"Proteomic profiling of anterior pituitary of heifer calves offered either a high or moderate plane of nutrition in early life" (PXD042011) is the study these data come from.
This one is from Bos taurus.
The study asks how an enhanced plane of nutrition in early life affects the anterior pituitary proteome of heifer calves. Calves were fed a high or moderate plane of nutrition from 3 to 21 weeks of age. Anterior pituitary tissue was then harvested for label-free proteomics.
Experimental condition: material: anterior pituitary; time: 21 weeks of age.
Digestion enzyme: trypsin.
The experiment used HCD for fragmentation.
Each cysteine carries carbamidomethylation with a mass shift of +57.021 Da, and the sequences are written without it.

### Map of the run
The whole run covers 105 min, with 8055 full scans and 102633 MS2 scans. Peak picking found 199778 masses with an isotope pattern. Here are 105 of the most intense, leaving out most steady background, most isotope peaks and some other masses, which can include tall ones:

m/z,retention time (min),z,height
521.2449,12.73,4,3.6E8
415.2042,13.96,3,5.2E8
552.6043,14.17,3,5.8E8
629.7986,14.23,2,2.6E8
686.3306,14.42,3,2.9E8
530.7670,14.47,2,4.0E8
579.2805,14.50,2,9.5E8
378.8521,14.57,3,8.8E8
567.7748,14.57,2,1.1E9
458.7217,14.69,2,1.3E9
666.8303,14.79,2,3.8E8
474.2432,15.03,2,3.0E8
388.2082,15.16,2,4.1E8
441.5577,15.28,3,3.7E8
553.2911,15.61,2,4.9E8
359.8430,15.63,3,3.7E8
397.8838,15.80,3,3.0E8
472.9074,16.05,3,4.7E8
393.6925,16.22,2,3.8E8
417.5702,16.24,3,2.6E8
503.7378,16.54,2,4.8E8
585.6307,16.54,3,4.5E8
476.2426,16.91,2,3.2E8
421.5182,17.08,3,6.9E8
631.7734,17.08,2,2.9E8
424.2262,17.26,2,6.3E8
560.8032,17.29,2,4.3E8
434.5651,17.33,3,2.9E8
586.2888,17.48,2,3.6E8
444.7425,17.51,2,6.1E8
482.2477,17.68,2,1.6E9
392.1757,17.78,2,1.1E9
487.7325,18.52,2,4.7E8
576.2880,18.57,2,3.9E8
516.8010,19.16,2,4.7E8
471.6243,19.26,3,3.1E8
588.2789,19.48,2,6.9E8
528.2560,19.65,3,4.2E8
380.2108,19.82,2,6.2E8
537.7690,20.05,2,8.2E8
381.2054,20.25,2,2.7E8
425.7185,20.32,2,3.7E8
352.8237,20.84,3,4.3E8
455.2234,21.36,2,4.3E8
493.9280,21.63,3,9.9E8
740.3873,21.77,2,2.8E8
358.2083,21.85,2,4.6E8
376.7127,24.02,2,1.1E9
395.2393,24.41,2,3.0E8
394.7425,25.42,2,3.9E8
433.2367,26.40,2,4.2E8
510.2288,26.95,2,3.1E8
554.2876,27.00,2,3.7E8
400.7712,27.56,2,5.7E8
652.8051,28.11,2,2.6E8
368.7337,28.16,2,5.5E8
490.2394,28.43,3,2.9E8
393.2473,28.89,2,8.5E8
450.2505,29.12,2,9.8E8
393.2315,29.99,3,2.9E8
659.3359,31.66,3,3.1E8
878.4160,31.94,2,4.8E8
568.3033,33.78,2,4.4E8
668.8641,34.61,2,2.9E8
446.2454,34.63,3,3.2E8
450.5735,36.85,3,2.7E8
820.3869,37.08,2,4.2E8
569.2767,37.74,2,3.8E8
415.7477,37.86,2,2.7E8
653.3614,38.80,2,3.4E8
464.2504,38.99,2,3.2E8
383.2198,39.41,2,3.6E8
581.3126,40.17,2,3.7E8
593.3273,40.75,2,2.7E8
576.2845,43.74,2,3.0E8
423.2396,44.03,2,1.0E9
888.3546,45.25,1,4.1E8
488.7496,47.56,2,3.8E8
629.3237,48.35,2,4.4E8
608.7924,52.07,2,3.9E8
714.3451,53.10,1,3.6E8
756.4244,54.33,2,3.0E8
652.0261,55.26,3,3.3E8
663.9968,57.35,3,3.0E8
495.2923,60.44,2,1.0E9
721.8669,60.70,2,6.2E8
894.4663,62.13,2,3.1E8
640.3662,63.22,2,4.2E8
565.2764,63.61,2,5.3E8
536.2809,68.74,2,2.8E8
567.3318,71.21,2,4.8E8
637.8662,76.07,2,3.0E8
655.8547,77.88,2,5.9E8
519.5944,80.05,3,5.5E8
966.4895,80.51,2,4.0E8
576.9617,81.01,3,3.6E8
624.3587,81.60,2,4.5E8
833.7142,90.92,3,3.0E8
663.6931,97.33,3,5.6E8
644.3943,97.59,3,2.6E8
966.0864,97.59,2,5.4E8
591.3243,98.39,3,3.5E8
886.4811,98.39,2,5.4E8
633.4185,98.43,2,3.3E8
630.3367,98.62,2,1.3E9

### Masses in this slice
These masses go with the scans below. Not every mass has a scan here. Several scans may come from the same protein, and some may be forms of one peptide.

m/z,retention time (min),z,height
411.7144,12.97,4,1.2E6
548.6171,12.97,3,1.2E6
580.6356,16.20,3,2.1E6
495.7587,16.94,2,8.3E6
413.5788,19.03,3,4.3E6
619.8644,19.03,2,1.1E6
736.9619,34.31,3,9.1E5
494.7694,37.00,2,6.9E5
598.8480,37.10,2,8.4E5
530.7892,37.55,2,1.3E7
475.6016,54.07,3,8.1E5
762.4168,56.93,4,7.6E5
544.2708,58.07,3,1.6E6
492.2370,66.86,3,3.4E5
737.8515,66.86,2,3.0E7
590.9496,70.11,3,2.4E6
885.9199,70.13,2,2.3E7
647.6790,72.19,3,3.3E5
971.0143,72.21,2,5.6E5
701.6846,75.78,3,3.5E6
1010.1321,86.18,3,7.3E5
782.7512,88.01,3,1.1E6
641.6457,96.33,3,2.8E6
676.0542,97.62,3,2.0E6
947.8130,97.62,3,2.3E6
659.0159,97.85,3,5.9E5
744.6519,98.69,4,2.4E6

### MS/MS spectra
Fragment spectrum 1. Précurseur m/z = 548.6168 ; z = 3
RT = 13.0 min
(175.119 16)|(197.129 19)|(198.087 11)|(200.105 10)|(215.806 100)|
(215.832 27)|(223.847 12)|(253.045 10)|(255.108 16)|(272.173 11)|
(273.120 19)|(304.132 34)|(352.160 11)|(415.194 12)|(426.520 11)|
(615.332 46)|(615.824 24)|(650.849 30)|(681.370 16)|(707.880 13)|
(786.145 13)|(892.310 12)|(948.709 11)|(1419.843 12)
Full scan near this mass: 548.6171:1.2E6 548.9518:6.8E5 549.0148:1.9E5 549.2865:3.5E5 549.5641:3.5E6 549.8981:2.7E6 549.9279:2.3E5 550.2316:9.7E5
Candidate: GSQAAPSAHRPGPAPSR [0.90]
Peak identities: y12(2+) (615.332), y13(2+) (650.849), b3 (273.120), y7 (681.370), y1 (175.119), b3-18 (255.108), b5 (415.194)

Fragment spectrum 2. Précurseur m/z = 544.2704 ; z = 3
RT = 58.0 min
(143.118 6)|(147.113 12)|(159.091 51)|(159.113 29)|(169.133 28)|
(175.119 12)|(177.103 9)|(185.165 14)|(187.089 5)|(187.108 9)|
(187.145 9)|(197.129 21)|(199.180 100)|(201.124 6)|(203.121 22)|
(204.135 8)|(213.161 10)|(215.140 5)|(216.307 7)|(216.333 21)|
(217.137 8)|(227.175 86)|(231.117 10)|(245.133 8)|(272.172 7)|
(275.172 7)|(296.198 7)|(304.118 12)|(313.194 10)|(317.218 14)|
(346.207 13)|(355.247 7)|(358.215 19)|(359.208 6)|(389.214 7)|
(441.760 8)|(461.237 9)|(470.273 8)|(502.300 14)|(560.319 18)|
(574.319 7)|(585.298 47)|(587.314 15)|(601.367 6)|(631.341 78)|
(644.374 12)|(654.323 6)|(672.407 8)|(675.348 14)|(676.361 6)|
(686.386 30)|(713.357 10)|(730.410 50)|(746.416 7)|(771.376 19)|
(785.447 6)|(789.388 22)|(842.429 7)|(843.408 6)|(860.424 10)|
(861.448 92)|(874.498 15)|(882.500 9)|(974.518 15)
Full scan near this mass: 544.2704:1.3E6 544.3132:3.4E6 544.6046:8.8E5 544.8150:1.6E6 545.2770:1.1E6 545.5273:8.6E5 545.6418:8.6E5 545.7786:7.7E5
Candidate: RVVDDWANDGWGLK [0.98]
Peak identities: W immonium (159.091), b5 (585.298), y3(2+) (159.113), y7 (789.388), b6 (771.376), y5 (560.319), y6 (675.348), y3 (317.218), y1 (147.113), y8 (860.424), b4 (470.273), b3 (355.247), y8-17 (843.408)

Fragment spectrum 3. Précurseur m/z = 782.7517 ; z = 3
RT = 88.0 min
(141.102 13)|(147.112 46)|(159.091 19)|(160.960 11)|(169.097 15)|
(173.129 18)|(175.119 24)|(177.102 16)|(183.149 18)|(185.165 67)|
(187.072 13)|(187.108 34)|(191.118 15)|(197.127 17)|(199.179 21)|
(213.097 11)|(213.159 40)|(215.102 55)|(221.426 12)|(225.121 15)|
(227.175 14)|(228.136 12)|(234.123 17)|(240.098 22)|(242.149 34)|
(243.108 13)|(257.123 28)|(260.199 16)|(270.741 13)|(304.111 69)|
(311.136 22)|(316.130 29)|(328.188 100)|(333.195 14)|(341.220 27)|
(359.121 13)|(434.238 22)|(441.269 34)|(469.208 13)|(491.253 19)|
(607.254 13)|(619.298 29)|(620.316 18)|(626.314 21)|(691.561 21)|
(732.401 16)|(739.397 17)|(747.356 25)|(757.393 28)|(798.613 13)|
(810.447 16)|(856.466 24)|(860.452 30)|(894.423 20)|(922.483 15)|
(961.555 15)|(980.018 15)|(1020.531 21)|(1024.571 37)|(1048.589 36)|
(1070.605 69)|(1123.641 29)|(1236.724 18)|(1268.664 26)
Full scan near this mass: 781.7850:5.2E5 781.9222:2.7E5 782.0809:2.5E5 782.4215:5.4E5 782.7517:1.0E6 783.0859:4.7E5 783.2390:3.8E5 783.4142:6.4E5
Candidate: VLQQAFNYLNQGIVHSVTWK isolated at M+1 [0.90]
Peak identities: a2 (185.165), y1 (147.112), b2 (213.159), y6 (757.393), b3 (341.220), y11 (1268.664), y7 (856.466), y3 (434.238), W immonium (159.091), y6-18 (739.397), y2 (333.195)

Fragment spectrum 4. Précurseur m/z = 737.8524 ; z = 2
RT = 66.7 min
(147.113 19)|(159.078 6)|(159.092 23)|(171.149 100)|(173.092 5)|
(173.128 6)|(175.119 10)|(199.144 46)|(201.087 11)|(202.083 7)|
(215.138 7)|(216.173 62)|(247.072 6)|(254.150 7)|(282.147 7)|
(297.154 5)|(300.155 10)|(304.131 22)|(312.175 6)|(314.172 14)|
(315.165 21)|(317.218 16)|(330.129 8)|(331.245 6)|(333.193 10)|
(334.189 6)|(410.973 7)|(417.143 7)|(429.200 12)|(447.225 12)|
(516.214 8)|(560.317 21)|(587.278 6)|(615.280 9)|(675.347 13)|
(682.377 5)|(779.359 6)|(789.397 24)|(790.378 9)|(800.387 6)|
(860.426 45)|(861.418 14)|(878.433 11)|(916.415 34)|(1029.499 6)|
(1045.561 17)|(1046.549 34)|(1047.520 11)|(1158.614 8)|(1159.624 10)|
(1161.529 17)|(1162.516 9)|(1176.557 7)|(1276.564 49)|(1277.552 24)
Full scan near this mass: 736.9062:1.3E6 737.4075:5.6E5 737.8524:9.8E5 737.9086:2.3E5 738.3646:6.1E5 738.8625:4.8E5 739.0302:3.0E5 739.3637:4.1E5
Relative to scan 2, the neutral mass is about 156.10 Da lighter. Shared peaks include that scan's y1, y3, y5, y6, y7 and y8. Shifted by that mass: that scan's b3 to 199.144 (b2 here), b4 to 314.172 (b3 here), b5 to 429.200 (b4 here), b6 to 615.280 (b5 here).
Candidate: VVDDWANDGWGLK [0.99]
Peak identities: a2 (171.149), y11 (1276.564), b2 (199.144), y8 (860.426), y7 (789.397), W immonium (159.092), y5 (560.317), y1 (147.113), y10 (1161.529), y3 (317.218), b3 (314.172), y6 (675.347), b4 (429.200), b5 (615.280), internal-VDD (330.129), internal-VDDW (516.214), internal-DDW (417.143)
Probably mixed in: EAVFIPAGWDNEK (2+), giving b2 (201.087), b3 (300.155), b4 (447.225), y8 (916.415), y9 (1029.499)

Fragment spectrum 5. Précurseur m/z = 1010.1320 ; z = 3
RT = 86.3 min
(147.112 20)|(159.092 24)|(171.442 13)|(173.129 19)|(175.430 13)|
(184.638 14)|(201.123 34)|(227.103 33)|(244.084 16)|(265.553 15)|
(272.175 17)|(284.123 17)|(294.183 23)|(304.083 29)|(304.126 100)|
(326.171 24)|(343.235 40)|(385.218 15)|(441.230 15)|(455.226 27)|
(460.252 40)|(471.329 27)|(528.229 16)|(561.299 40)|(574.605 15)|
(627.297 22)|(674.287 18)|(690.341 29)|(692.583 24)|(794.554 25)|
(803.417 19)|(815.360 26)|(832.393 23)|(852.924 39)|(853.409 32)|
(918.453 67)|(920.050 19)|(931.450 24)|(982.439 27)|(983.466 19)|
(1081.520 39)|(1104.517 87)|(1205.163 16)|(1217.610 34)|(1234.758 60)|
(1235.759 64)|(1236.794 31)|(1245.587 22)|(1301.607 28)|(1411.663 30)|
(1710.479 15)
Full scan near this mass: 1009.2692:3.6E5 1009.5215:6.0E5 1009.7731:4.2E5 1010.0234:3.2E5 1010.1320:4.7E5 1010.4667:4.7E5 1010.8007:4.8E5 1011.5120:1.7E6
Candidate: FLDDNNIVTSSGDTTCALWDIETGQQK [0.90]
Peak identities: y9 (1104.517), y8 (918.453), y4 (460.252), y5 (561.299), y10 (1217.610), y6 (690.341), b7-17 (815.360), b8 (931.450), W immonium (159.092), b7 (832.393), b12-18 (1245.587), y1 (147.112), y7 (803.417), y3-18 (385.218)

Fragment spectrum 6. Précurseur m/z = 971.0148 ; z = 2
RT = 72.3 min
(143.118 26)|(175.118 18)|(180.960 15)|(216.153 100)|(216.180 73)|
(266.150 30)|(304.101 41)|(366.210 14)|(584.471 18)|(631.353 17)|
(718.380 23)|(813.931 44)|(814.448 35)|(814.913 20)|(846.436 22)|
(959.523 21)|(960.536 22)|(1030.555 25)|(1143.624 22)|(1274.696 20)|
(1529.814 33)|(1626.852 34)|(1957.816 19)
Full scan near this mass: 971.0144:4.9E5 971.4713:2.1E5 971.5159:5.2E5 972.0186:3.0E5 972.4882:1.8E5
Candidate: GLGSPPASMLALQSNITQR [0.99]
Peak identities: y15(2+) (813.931), y15 (1626.852), y14 (1529.814), internal-PPA (266.150), a2 (143.118), y9 (1030.555), y6 (718.380), y7 (846.436), y8 (959.523), y11 (1274.696), y1 (175.118), y5 (631.353)

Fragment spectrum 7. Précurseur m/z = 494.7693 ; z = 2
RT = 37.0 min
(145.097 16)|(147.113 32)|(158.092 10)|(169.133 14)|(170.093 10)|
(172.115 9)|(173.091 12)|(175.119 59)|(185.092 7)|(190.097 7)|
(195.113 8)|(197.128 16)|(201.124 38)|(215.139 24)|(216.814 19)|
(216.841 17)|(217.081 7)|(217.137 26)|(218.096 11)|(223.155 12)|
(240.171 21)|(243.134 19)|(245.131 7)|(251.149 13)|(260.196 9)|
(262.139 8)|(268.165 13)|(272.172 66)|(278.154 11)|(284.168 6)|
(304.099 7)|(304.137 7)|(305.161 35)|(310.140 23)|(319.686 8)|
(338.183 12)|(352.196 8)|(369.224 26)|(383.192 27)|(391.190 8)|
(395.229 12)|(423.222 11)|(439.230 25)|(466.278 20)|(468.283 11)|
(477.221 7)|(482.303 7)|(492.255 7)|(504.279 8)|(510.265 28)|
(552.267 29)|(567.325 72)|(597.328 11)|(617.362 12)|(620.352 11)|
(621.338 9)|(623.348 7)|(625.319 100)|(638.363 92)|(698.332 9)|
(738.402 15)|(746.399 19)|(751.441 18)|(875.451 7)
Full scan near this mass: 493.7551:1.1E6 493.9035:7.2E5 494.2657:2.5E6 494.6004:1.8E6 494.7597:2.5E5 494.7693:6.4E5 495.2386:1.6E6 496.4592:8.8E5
Candidate: LEELLSER [0.90]
Peak identities: y1 (175.119), a2 (215.139), b2 (243.134), y6 (746.399), y5 (617.362), y1-17 (158.092), y4 (504.279), y3 (391.190), y7 (875.451)

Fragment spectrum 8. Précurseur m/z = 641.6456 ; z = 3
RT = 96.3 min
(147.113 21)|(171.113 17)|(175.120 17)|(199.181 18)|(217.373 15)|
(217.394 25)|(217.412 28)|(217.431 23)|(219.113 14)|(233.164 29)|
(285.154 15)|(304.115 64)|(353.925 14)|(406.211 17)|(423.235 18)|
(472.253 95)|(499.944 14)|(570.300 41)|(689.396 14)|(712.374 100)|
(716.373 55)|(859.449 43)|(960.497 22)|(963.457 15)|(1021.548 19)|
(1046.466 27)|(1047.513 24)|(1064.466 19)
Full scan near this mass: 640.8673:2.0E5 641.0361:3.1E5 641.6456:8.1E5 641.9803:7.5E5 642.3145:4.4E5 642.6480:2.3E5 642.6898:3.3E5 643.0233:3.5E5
Candidate: DRTVPFCSTFAAFFTR [0.99]
Peak identities: y6 (712.374), b4 (472.253), b6 (716.373), y7 (859.449), y4 (570.300), b9-18 (1046.466), y9 (1047.513), y8 (960.497), b9 (1064.466), y3 (423.235), y3-17 (406.211), y1 (175.120), b5(2+) (285.154), internal-FA (219.113)

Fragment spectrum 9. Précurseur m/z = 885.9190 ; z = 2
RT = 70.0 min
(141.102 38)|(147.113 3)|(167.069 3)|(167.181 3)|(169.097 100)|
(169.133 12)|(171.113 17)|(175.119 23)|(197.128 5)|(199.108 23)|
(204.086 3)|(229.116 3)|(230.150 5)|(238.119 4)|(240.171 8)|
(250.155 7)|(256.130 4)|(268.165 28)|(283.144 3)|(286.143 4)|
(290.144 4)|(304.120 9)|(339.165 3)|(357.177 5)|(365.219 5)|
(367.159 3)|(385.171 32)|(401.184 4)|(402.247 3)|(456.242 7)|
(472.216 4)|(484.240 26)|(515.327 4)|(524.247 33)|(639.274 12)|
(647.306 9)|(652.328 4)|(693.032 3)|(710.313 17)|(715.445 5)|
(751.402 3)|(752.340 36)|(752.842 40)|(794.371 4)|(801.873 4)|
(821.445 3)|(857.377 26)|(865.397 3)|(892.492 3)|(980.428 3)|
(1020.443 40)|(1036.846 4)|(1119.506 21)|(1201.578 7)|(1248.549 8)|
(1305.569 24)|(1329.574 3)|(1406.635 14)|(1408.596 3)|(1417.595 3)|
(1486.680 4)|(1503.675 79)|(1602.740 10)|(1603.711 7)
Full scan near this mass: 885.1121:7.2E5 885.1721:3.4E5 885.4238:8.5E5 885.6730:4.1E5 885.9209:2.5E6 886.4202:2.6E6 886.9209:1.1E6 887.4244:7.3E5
Candidate: APVPTGEVYFADSFDR [0.99]
Peak identities: b2 (169.097), y13 (1503.675), y8 (1020.443), y13(2+)+i (752.842), a2 (141.102), y13(2+) (752.340), y4 (524.247), internal-PTGE (385.171), b3 (268.165), internal-PTGEV (484.240), y7 (857.377), y11 (1305.569), y1 (175.119), internal-PT (199.108), y9 (1119.506), y6 (710.313), internal-PT-28 (171.113), y12 (1406.635), y5 (639.274), internal-PV-28 (169.133), y14 (1602.740), internal-PTGEVY (647.306), y10 (1248.549), a3 (240.171), b3-18 (250.155), internal-PV (197.128), b4 (365.219), b7 (652.328), internal-PTG-18 (238.119), y2 (290.144), y14(2+) (801.873), internal-PTG (256.130), b8 (751.402), internal-EV (229.116)

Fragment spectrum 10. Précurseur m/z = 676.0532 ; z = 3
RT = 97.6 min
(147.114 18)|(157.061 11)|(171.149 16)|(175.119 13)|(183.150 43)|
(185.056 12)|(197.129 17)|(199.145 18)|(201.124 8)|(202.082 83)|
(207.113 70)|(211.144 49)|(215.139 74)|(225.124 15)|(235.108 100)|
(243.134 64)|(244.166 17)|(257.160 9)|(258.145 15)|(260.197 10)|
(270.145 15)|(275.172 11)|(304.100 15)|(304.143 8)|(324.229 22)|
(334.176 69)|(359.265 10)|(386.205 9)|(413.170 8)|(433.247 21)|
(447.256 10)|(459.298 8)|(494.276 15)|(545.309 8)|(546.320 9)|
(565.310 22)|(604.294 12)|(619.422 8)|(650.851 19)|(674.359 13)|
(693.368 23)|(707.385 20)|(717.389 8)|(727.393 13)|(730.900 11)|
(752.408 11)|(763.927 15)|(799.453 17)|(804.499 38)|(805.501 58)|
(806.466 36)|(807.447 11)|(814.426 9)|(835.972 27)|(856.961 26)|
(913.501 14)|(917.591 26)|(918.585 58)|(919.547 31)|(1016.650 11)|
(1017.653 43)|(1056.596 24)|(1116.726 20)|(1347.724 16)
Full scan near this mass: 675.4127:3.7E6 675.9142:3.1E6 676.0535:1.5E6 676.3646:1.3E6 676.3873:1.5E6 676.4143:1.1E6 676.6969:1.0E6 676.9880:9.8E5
Candidate: ELLPLIYQHLLQAGYVR [0.99]
Peak identities: a2 (215.139), b2 (243.134), y7 (806.466), y8 (919.547), y14(2+) (835.972), y9 (1056.596), y6 (693.368), y5 (565.310), internal-LLP (324.229), y11 (1347.724), y4 (494.276), b2-18 (225.124), y11(2+) (674.359), y1 (175.119), y12(2+) (730.900), internal-PLIYQH (752.408), y2-17 (257.160), b9-18(2+) (545.309)
Probably mixed in: AYVVLGQFLVLK (2+), giving y1 (147.114), b2 (235.108), y2 (260.197), b3 (334.176), y3 (359.265), b4 (433.247), y5 (619.422), y7 (804.499), y9 (1016.650)

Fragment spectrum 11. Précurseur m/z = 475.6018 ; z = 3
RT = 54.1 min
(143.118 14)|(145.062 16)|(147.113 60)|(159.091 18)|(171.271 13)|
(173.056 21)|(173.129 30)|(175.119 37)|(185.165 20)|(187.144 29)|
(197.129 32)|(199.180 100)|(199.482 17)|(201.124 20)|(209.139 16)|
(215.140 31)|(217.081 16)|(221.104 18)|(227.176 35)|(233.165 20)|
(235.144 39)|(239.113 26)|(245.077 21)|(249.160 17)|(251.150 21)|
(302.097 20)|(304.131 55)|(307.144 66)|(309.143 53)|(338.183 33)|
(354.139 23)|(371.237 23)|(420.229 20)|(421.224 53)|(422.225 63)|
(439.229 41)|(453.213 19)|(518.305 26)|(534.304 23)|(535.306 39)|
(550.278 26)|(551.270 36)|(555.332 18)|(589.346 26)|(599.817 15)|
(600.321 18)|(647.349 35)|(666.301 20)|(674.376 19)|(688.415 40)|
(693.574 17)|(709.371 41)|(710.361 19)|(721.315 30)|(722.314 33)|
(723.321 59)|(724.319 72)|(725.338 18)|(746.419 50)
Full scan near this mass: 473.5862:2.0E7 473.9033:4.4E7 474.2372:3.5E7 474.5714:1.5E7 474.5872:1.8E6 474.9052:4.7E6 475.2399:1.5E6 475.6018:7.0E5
Candidate: IIVSEHVEFPVR [0.99]
Peak identities: a2 (199.180), y6 (746.419), y1 (175.119), y5 (647.349), b2 (227.176), y4 (518.305), y9(2+) (550.278), y3 (371.237), y10(2+)+i (600.321), y10(2+) (599.817)

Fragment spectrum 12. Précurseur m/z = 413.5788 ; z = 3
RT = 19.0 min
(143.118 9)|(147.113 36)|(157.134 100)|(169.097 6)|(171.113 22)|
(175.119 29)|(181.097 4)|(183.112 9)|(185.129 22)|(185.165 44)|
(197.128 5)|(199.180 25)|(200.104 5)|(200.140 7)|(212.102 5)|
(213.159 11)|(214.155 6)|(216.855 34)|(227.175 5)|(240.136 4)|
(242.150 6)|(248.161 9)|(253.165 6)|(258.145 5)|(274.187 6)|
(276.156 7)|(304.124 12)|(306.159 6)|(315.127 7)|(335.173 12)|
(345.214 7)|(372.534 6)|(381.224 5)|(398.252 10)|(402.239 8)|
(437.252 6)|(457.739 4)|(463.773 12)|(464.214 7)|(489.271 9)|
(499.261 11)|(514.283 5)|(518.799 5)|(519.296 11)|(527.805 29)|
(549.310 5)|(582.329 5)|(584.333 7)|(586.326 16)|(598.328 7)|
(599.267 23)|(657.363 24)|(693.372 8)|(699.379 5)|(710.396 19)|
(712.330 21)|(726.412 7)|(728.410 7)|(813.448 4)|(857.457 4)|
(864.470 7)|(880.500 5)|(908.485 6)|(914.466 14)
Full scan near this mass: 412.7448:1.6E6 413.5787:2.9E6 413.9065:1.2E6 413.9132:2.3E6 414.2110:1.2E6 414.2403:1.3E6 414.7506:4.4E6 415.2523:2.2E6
Candidate: ALQIRPASGPTK [0.99]
Peak identities: a2 (157.134), y1 (147.113), y10(2+) (527.805), y7 (657.363), b2 (185.129), y9(2+) (463.773), y10-17(2+) (519.296), internal-QIR (398.252), y2 (248.161), y5 (489.271), y4 (402.239), y3 (345.214), y10-18(2+) (518.799), y8 (813.448)

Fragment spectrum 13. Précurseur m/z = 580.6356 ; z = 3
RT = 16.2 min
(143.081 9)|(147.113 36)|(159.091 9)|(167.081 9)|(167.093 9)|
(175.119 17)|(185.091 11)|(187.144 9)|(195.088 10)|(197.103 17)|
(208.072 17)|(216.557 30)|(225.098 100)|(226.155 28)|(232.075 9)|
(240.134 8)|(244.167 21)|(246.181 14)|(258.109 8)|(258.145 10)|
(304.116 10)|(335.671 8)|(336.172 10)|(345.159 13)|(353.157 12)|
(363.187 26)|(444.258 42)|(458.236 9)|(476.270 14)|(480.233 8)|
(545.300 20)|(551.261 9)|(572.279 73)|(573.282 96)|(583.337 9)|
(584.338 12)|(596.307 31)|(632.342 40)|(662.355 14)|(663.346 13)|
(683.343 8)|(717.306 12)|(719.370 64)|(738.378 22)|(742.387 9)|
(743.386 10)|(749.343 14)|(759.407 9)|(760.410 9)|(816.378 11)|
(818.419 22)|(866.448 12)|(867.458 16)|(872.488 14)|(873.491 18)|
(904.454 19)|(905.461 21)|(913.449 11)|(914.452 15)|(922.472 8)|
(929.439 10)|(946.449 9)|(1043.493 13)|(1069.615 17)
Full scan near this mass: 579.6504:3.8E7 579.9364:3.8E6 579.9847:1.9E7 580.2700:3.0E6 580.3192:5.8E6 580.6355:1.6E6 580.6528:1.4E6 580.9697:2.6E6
Candidate: AAPKPDASPSVSSTPATR [0.99]
Peak identities: y12-17(2+) (572.279), y7 (719.370), y4 (444.258), y6 (632.342), internal-PKPDAS (596.307), b8 (738.378), b9-17 (818.419), y9 (905.461), y5 (545.300), b10-18 (904.454), y1 (175.119), b2 (143.081), y15-17(2+) (742.387), b3 (240.134), b10 (922.472)
Probably mixed in: SHQNTQEGGHWLSEK (3+), giving y1 (147.113), b2 (225.098), b3 (353.157), y3 (363.187), y4 (476.270), y5 (662.355), y8 (913.449)

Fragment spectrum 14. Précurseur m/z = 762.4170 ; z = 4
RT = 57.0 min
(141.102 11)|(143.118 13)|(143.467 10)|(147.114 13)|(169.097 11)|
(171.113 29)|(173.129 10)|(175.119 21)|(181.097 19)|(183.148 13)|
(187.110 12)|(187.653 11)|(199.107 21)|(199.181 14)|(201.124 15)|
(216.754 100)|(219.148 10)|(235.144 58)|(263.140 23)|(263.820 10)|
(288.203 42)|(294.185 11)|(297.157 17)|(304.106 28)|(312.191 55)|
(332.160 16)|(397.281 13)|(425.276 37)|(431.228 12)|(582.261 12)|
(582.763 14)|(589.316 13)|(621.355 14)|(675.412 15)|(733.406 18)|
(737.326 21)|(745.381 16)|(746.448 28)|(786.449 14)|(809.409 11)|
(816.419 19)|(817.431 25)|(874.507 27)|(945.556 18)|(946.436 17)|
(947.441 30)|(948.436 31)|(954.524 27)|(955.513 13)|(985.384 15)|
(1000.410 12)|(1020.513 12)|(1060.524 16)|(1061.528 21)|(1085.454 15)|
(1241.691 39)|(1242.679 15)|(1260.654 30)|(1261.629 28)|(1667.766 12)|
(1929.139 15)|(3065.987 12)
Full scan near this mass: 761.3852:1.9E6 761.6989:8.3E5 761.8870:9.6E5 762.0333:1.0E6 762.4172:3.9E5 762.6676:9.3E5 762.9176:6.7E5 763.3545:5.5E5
Candidate: TPLIFVDPNRSPAGPAATPAQAQATGTLRK [0.90]
Peak identities: b3 (312.191), y12 (1241.691), b4 (425.276), a2 (171.113), y7 (746.448), y8 (874.507), b16(2+) (817.431), b2 (199.107), b2-18 (181.097), y9 (945.556), b14(2+) (733.406), internal-PAQ (297.157), y6 (675.412), b7 (786.449), y12(2+) (621.355), a4 (397.281), y1 (147.114), b3-18 (294.185)

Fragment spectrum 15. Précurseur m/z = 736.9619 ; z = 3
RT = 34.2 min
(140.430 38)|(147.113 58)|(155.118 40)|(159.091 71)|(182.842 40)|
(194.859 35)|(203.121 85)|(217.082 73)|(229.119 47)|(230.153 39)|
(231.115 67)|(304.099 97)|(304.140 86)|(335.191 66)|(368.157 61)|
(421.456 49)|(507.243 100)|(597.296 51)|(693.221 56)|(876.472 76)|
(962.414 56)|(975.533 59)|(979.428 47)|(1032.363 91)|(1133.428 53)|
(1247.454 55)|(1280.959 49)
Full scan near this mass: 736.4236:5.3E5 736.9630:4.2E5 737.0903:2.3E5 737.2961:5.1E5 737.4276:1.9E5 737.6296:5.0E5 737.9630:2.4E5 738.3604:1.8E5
Candidate: unidentified

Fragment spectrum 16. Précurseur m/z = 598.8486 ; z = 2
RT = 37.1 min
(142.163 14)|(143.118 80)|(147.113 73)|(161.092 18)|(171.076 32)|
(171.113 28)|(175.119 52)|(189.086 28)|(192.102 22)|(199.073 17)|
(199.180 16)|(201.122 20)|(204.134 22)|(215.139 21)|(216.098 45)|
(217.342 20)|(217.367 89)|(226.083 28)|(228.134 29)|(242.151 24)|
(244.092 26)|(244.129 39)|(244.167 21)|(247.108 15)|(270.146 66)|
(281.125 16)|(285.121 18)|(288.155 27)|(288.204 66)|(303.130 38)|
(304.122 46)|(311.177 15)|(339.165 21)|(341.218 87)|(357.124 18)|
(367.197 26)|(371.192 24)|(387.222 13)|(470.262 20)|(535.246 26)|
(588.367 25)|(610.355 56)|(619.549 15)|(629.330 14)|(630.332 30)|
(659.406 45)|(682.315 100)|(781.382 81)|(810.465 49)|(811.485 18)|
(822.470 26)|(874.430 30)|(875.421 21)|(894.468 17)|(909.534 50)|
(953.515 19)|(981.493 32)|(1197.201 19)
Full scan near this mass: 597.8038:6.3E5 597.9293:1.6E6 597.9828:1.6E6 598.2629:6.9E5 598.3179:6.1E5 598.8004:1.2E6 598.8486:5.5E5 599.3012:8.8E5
Candidate: TSVVTVPTAPPK [0.99]
Peak identities: y3 (341.218), y1 (147.113), b3-18 (270.146), y6 (610.355), y9 (909.534), y8 (810.465), b2-18 (171.076), b2 (189.086), b3 (288.155), internal-PTAP (367.197), y2 (244.167), b5-18 (470.262), b10 (953.515), a2 (161.092), b4 (387.222)

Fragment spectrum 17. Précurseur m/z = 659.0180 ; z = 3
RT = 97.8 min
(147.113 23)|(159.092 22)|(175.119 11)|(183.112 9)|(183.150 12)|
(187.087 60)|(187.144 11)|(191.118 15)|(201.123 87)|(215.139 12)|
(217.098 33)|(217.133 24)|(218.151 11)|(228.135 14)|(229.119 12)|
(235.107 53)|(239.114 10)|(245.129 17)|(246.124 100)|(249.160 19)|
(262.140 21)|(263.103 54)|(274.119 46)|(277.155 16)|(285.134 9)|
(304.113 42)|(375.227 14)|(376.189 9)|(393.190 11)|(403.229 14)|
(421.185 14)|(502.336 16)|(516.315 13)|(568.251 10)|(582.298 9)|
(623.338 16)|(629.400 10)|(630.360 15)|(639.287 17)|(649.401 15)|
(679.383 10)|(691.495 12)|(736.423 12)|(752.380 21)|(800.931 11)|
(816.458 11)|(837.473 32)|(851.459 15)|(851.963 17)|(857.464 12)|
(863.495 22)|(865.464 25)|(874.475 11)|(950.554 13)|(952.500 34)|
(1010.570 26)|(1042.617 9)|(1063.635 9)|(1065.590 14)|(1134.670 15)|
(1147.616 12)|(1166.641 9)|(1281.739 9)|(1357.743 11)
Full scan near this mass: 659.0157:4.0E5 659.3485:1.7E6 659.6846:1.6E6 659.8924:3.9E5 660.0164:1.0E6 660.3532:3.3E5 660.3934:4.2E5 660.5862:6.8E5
Candidate: SWPEGHFAIITLTFIDK [0.99]
Peak identities: a2 (246.124), b2 (274.119), y7 (837.473), y1 (147.113), W immonium (159.092), y2 (262.140), internal-PEGHFA (639.287), y15(2+)+i (851.963), y5 (623.338), y15(2+) (851.459), y10 (1134.670), y3 (375.227), b7(2+) (421.185), y8 (950.554), b15(2+) (857.464), y6 (736.423), internal-PEGHF (568.251), y9 (1063.635), y11 (1281.739), internal-FID (376.189)

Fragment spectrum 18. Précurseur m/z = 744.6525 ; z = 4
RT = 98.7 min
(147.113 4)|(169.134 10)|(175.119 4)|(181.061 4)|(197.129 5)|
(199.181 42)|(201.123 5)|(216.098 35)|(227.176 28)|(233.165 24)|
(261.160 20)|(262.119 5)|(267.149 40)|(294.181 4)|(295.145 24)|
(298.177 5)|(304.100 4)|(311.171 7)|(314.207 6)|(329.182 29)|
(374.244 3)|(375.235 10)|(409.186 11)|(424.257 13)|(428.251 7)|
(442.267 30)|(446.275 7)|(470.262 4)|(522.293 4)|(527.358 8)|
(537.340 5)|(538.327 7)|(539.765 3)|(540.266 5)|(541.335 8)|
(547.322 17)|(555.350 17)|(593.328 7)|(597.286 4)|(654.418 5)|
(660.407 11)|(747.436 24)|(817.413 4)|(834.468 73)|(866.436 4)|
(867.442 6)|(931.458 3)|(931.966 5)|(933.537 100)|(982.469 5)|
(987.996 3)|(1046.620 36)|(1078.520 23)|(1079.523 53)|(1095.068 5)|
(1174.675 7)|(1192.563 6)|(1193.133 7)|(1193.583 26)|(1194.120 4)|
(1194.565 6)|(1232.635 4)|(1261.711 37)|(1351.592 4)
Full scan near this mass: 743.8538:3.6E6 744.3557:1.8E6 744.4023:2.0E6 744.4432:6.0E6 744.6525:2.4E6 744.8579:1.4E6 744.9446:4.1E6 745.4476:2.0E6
Candidate: IFLSQPVTLLDIYTHWQQTSEIGRK isolated at M+2 [0.85]
Peak identities: a2 (233.165), b2 (261.160), y20(2+) (1193.133), y22(3+) (867.442), y18(2+) (1095.068), y15(2+)+i (931.966), y1 (147.113), y13(2+) (817.413), y10 (1232.635), b3 (374.244), y16(2+) (987.996), y15(2+) (931.458)

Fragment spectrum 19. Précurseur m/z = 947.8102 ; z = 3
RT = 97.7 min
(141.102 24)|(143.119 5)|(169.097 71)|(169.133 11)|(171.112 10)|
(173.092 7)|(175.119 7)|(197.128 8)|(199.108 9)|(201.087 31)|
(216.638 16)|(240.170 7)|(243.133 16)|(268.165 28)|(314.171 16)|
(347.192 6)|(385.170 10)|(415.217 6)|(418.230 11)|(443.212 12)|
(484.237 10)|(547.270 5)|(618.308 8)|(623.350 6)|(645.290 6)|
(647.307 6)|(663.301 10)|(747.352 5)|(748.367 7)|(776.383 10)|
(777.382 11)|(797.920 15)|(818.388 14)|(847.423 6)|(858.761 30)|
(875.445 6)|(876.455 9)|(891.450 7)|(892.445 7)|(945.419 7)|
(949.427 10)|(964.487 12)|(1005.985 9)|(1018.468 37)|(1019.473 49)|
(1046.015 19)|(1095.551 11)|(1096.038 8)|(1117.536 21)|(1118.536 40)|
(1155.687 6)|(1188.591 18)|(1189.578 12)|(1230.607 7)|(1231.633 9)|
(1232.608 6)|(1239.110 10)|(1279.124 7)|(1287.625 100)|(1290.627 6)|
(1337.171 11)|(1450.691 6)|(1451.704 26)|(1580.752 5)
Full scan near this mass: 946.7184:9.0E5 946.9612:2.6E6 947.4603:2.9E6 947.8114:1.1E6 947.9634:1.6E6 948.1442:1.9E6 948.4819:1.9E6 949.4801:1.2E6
Compared with scan 9, this peptide measures about 1070.59 Da heavier. The peaks in common include that scan's b2, b3 and y1. Moved by the same mass, divided by the ion's charge: that scan's y13(2+) to 1287.625 (y23(2+) here), y14(2+) to 1337.171 (y24(2+) here).
Candidate: APVPTGEVYFADSFDRGTLSGWILSR [0.90]
Peak identities: y23(2+) (1287.625), b2 (169.097), y23(3+) (858.761), b3 (268.165), a2 (141.102), y18(2+) (1046.015), y21(2+) (1188.591), y14(2+) (797.920), y17(2+) (964.487), y24(2+) (1337.171), y19(2+) (1095.551), internal-PTGEV (484.237), y22(2+) (1239.110), internal-PTGE (385.170), a3 (240.170), y22-17(2+) (1230.607), y23-17(2+) (1279.124), y1 (175.119), b24(2+) (1290.627), internal-PTGEVY (647.307), y11(2+) (623.350)
Probably mixed in: AELEYGLVAEAEAEAAEK (2+), giving b2 (201.087), b3 (314.171), y3 (347.192), y4 (418.230), b4 (443.212), y5 (547.270), y6 (618.308), b6 (663.301), y7 (747.352), b7 (776.383), y8 (818.388), b8 (875.445), y10 (1018.468), y11 (1117.536)

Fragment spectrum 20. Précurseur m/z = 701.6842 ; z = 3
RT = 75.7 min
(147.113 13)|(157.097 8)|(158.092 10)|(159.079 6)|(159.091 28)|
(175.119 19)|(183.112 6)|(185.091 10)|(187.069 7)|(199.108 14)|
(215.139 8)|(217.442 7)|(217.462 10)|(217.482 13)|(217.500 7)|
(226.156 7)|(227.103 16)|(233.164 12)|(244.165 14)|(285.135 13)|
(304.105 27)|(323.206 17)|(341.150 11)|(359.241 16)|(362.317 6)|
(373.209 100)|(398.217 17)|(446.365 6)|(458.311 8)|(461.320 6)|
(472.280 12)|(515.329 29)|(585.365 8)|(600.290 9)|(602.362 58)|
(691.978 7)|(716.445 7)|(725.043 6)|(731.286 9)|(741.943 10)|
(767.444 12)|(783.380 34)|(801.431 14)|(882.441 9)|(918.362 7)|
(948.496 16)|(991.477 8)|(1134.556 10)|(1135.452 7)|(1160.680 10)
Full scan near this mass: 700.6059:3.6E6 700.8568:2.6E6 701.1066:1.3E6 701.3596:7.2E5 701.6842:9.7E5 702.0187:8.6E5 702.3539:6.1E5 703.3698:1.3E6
Candidate: FHLVDGNVSGEFTDLVPEK [0.99]
Peak identities: y3 (373.209), b7 (783.380), b3 (398.217), y8 (948.496), y7 (801.431), b2 (285.135), y1 (147.113), y4 (472.280), y10 (1134.556), b8 (882.441), y5 (585.365)

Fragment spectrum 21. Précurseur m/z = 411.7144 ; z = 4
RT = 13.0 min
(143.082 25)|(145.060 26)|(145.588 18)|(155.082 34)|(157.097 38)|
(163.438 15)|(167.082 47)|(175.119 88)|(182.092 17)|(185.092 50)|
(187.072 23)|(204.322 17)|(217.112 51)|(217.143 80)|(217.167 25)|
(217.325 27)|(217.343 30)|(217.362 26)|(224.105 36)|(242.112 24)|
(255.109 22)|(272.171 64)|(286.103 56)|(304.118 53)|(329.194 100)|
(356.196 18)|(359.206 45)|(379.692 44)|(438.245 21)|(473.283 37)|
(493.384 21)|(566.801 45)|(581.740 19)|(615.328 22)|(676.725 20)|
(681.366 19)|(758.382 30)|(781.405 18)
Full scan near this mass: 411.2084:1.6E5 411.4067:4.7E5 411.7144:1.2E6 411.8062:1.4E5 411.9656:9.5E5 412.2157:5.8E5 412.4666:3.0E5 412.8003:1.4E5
Same neutral mass as scan 1, in a different charge state and at about the same time. The peaks in common include that scan's y1, y7 and y12(2+).
Candidate: GSQAAPSAHRPGPAPSR [0.90]
Peak identities: y1 (175.119), y11(2+) (566.801), y3 (359.206), b2 (145.060), y12(2+) (615.328), b3-18 (255.109), y7 (681.366)

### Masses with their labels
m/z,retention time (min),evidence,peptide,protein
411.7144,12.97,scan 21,GSQAAPSAHRPGPAPSR,TCOF1
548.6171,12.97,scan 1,GSQAAPSAHRPGPAPSR,TCOF1
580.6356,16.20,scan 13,AAPKPDASPSVSSTPATR,TCOF1
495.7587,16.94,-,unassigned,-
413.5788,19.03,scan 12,ALQIRPASGPTK,TCOF1
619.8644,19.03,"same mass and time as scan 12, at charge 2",ALQIRPASGPTK,TCOF1
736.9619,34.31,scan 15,unassigned,-
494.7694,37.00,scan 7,LEELLSER,BBS9
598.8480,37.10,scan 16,TSVVTVPTAPPK,TCOF1
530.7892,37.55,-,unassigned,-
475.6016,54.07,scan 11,IIVSEHVEFPVR,IPO8
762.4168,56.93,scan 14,TPLIFVDPNRSPAGPAATPAQAQATGTLRK,TCOF1
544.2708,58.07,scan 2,RVVDDWANDGWGLK,CANX
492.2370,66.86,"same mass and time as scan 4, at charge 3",VVDDWANDGWGLK,CANX
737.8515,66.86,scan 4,VVDDWANDGWGLK,CANX
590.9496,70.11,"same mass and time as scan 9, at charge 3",APVPTGEVYFADSFDR,CANX
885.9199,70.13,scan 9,APVPTGEVYFADSFDR,CANX
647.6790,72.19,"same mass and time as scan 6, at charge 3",GLGSPPASMLALQSNITQR,TCOF1
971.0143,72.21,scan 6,GLGSPPASMLALQSNITQR,TCOF1
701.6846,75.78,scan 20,FHLVDGNVSGEFTDLVPEK,AHSA1
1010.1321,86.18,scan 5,FLDDNNIVTSSGDTTCALWDIETGQQK,GNB3
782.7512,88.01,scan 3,VLQQAFNYLNQGIVHSVTWK isolated at M+1,IPO8
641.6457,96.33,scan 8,DRTVPFCSTFAAFFTR,TKT
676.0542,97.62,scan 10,ELLPLIYQHLLQAGYVR,TCOF1
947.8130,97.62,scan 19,APVPTGEVYFADSFDRGTLSGWILSR,CANX
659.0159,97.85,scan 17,SWPEGHFAIITLTFIDK,AHSA1
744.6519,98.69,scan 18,IFLSQPVTLLDIYTHWQQTSEIGRK isolated at M+2,TCOF1

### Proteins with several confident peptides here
- Scans 1, 6, 10, 12, 13, 14, 16, 18 and 21: 8 peptides of Treacle ribosome biogenesis factor 1 (TCOF1, E1BHU1). These scans cover residues 9-25, 38-62, 510-521, 932-961, 993-1004, 1139-1155, 1198-1215 and 1252-1270 of its 1458 residues.
- Scans 2, 4, 9 and 19: 4 peptides of Calnexin (CANX, A7Z066). These scans cover residues 63-88 and 446-459 of its 593 residues.
- Scans 3 and 11: 2 peptides of Importin 8 (IPO8, E1B8Q9). These scans cover residues 42-53 and 322-341 of its 1037 residues.
- Scans 17 and 20: 2 peptides of Activator of 90 kDa heat shock protein ATPase homolog 1 (AHSA1, Q3T0G3). These scans cover residues 250-268 and 278-294 of its 338 residues.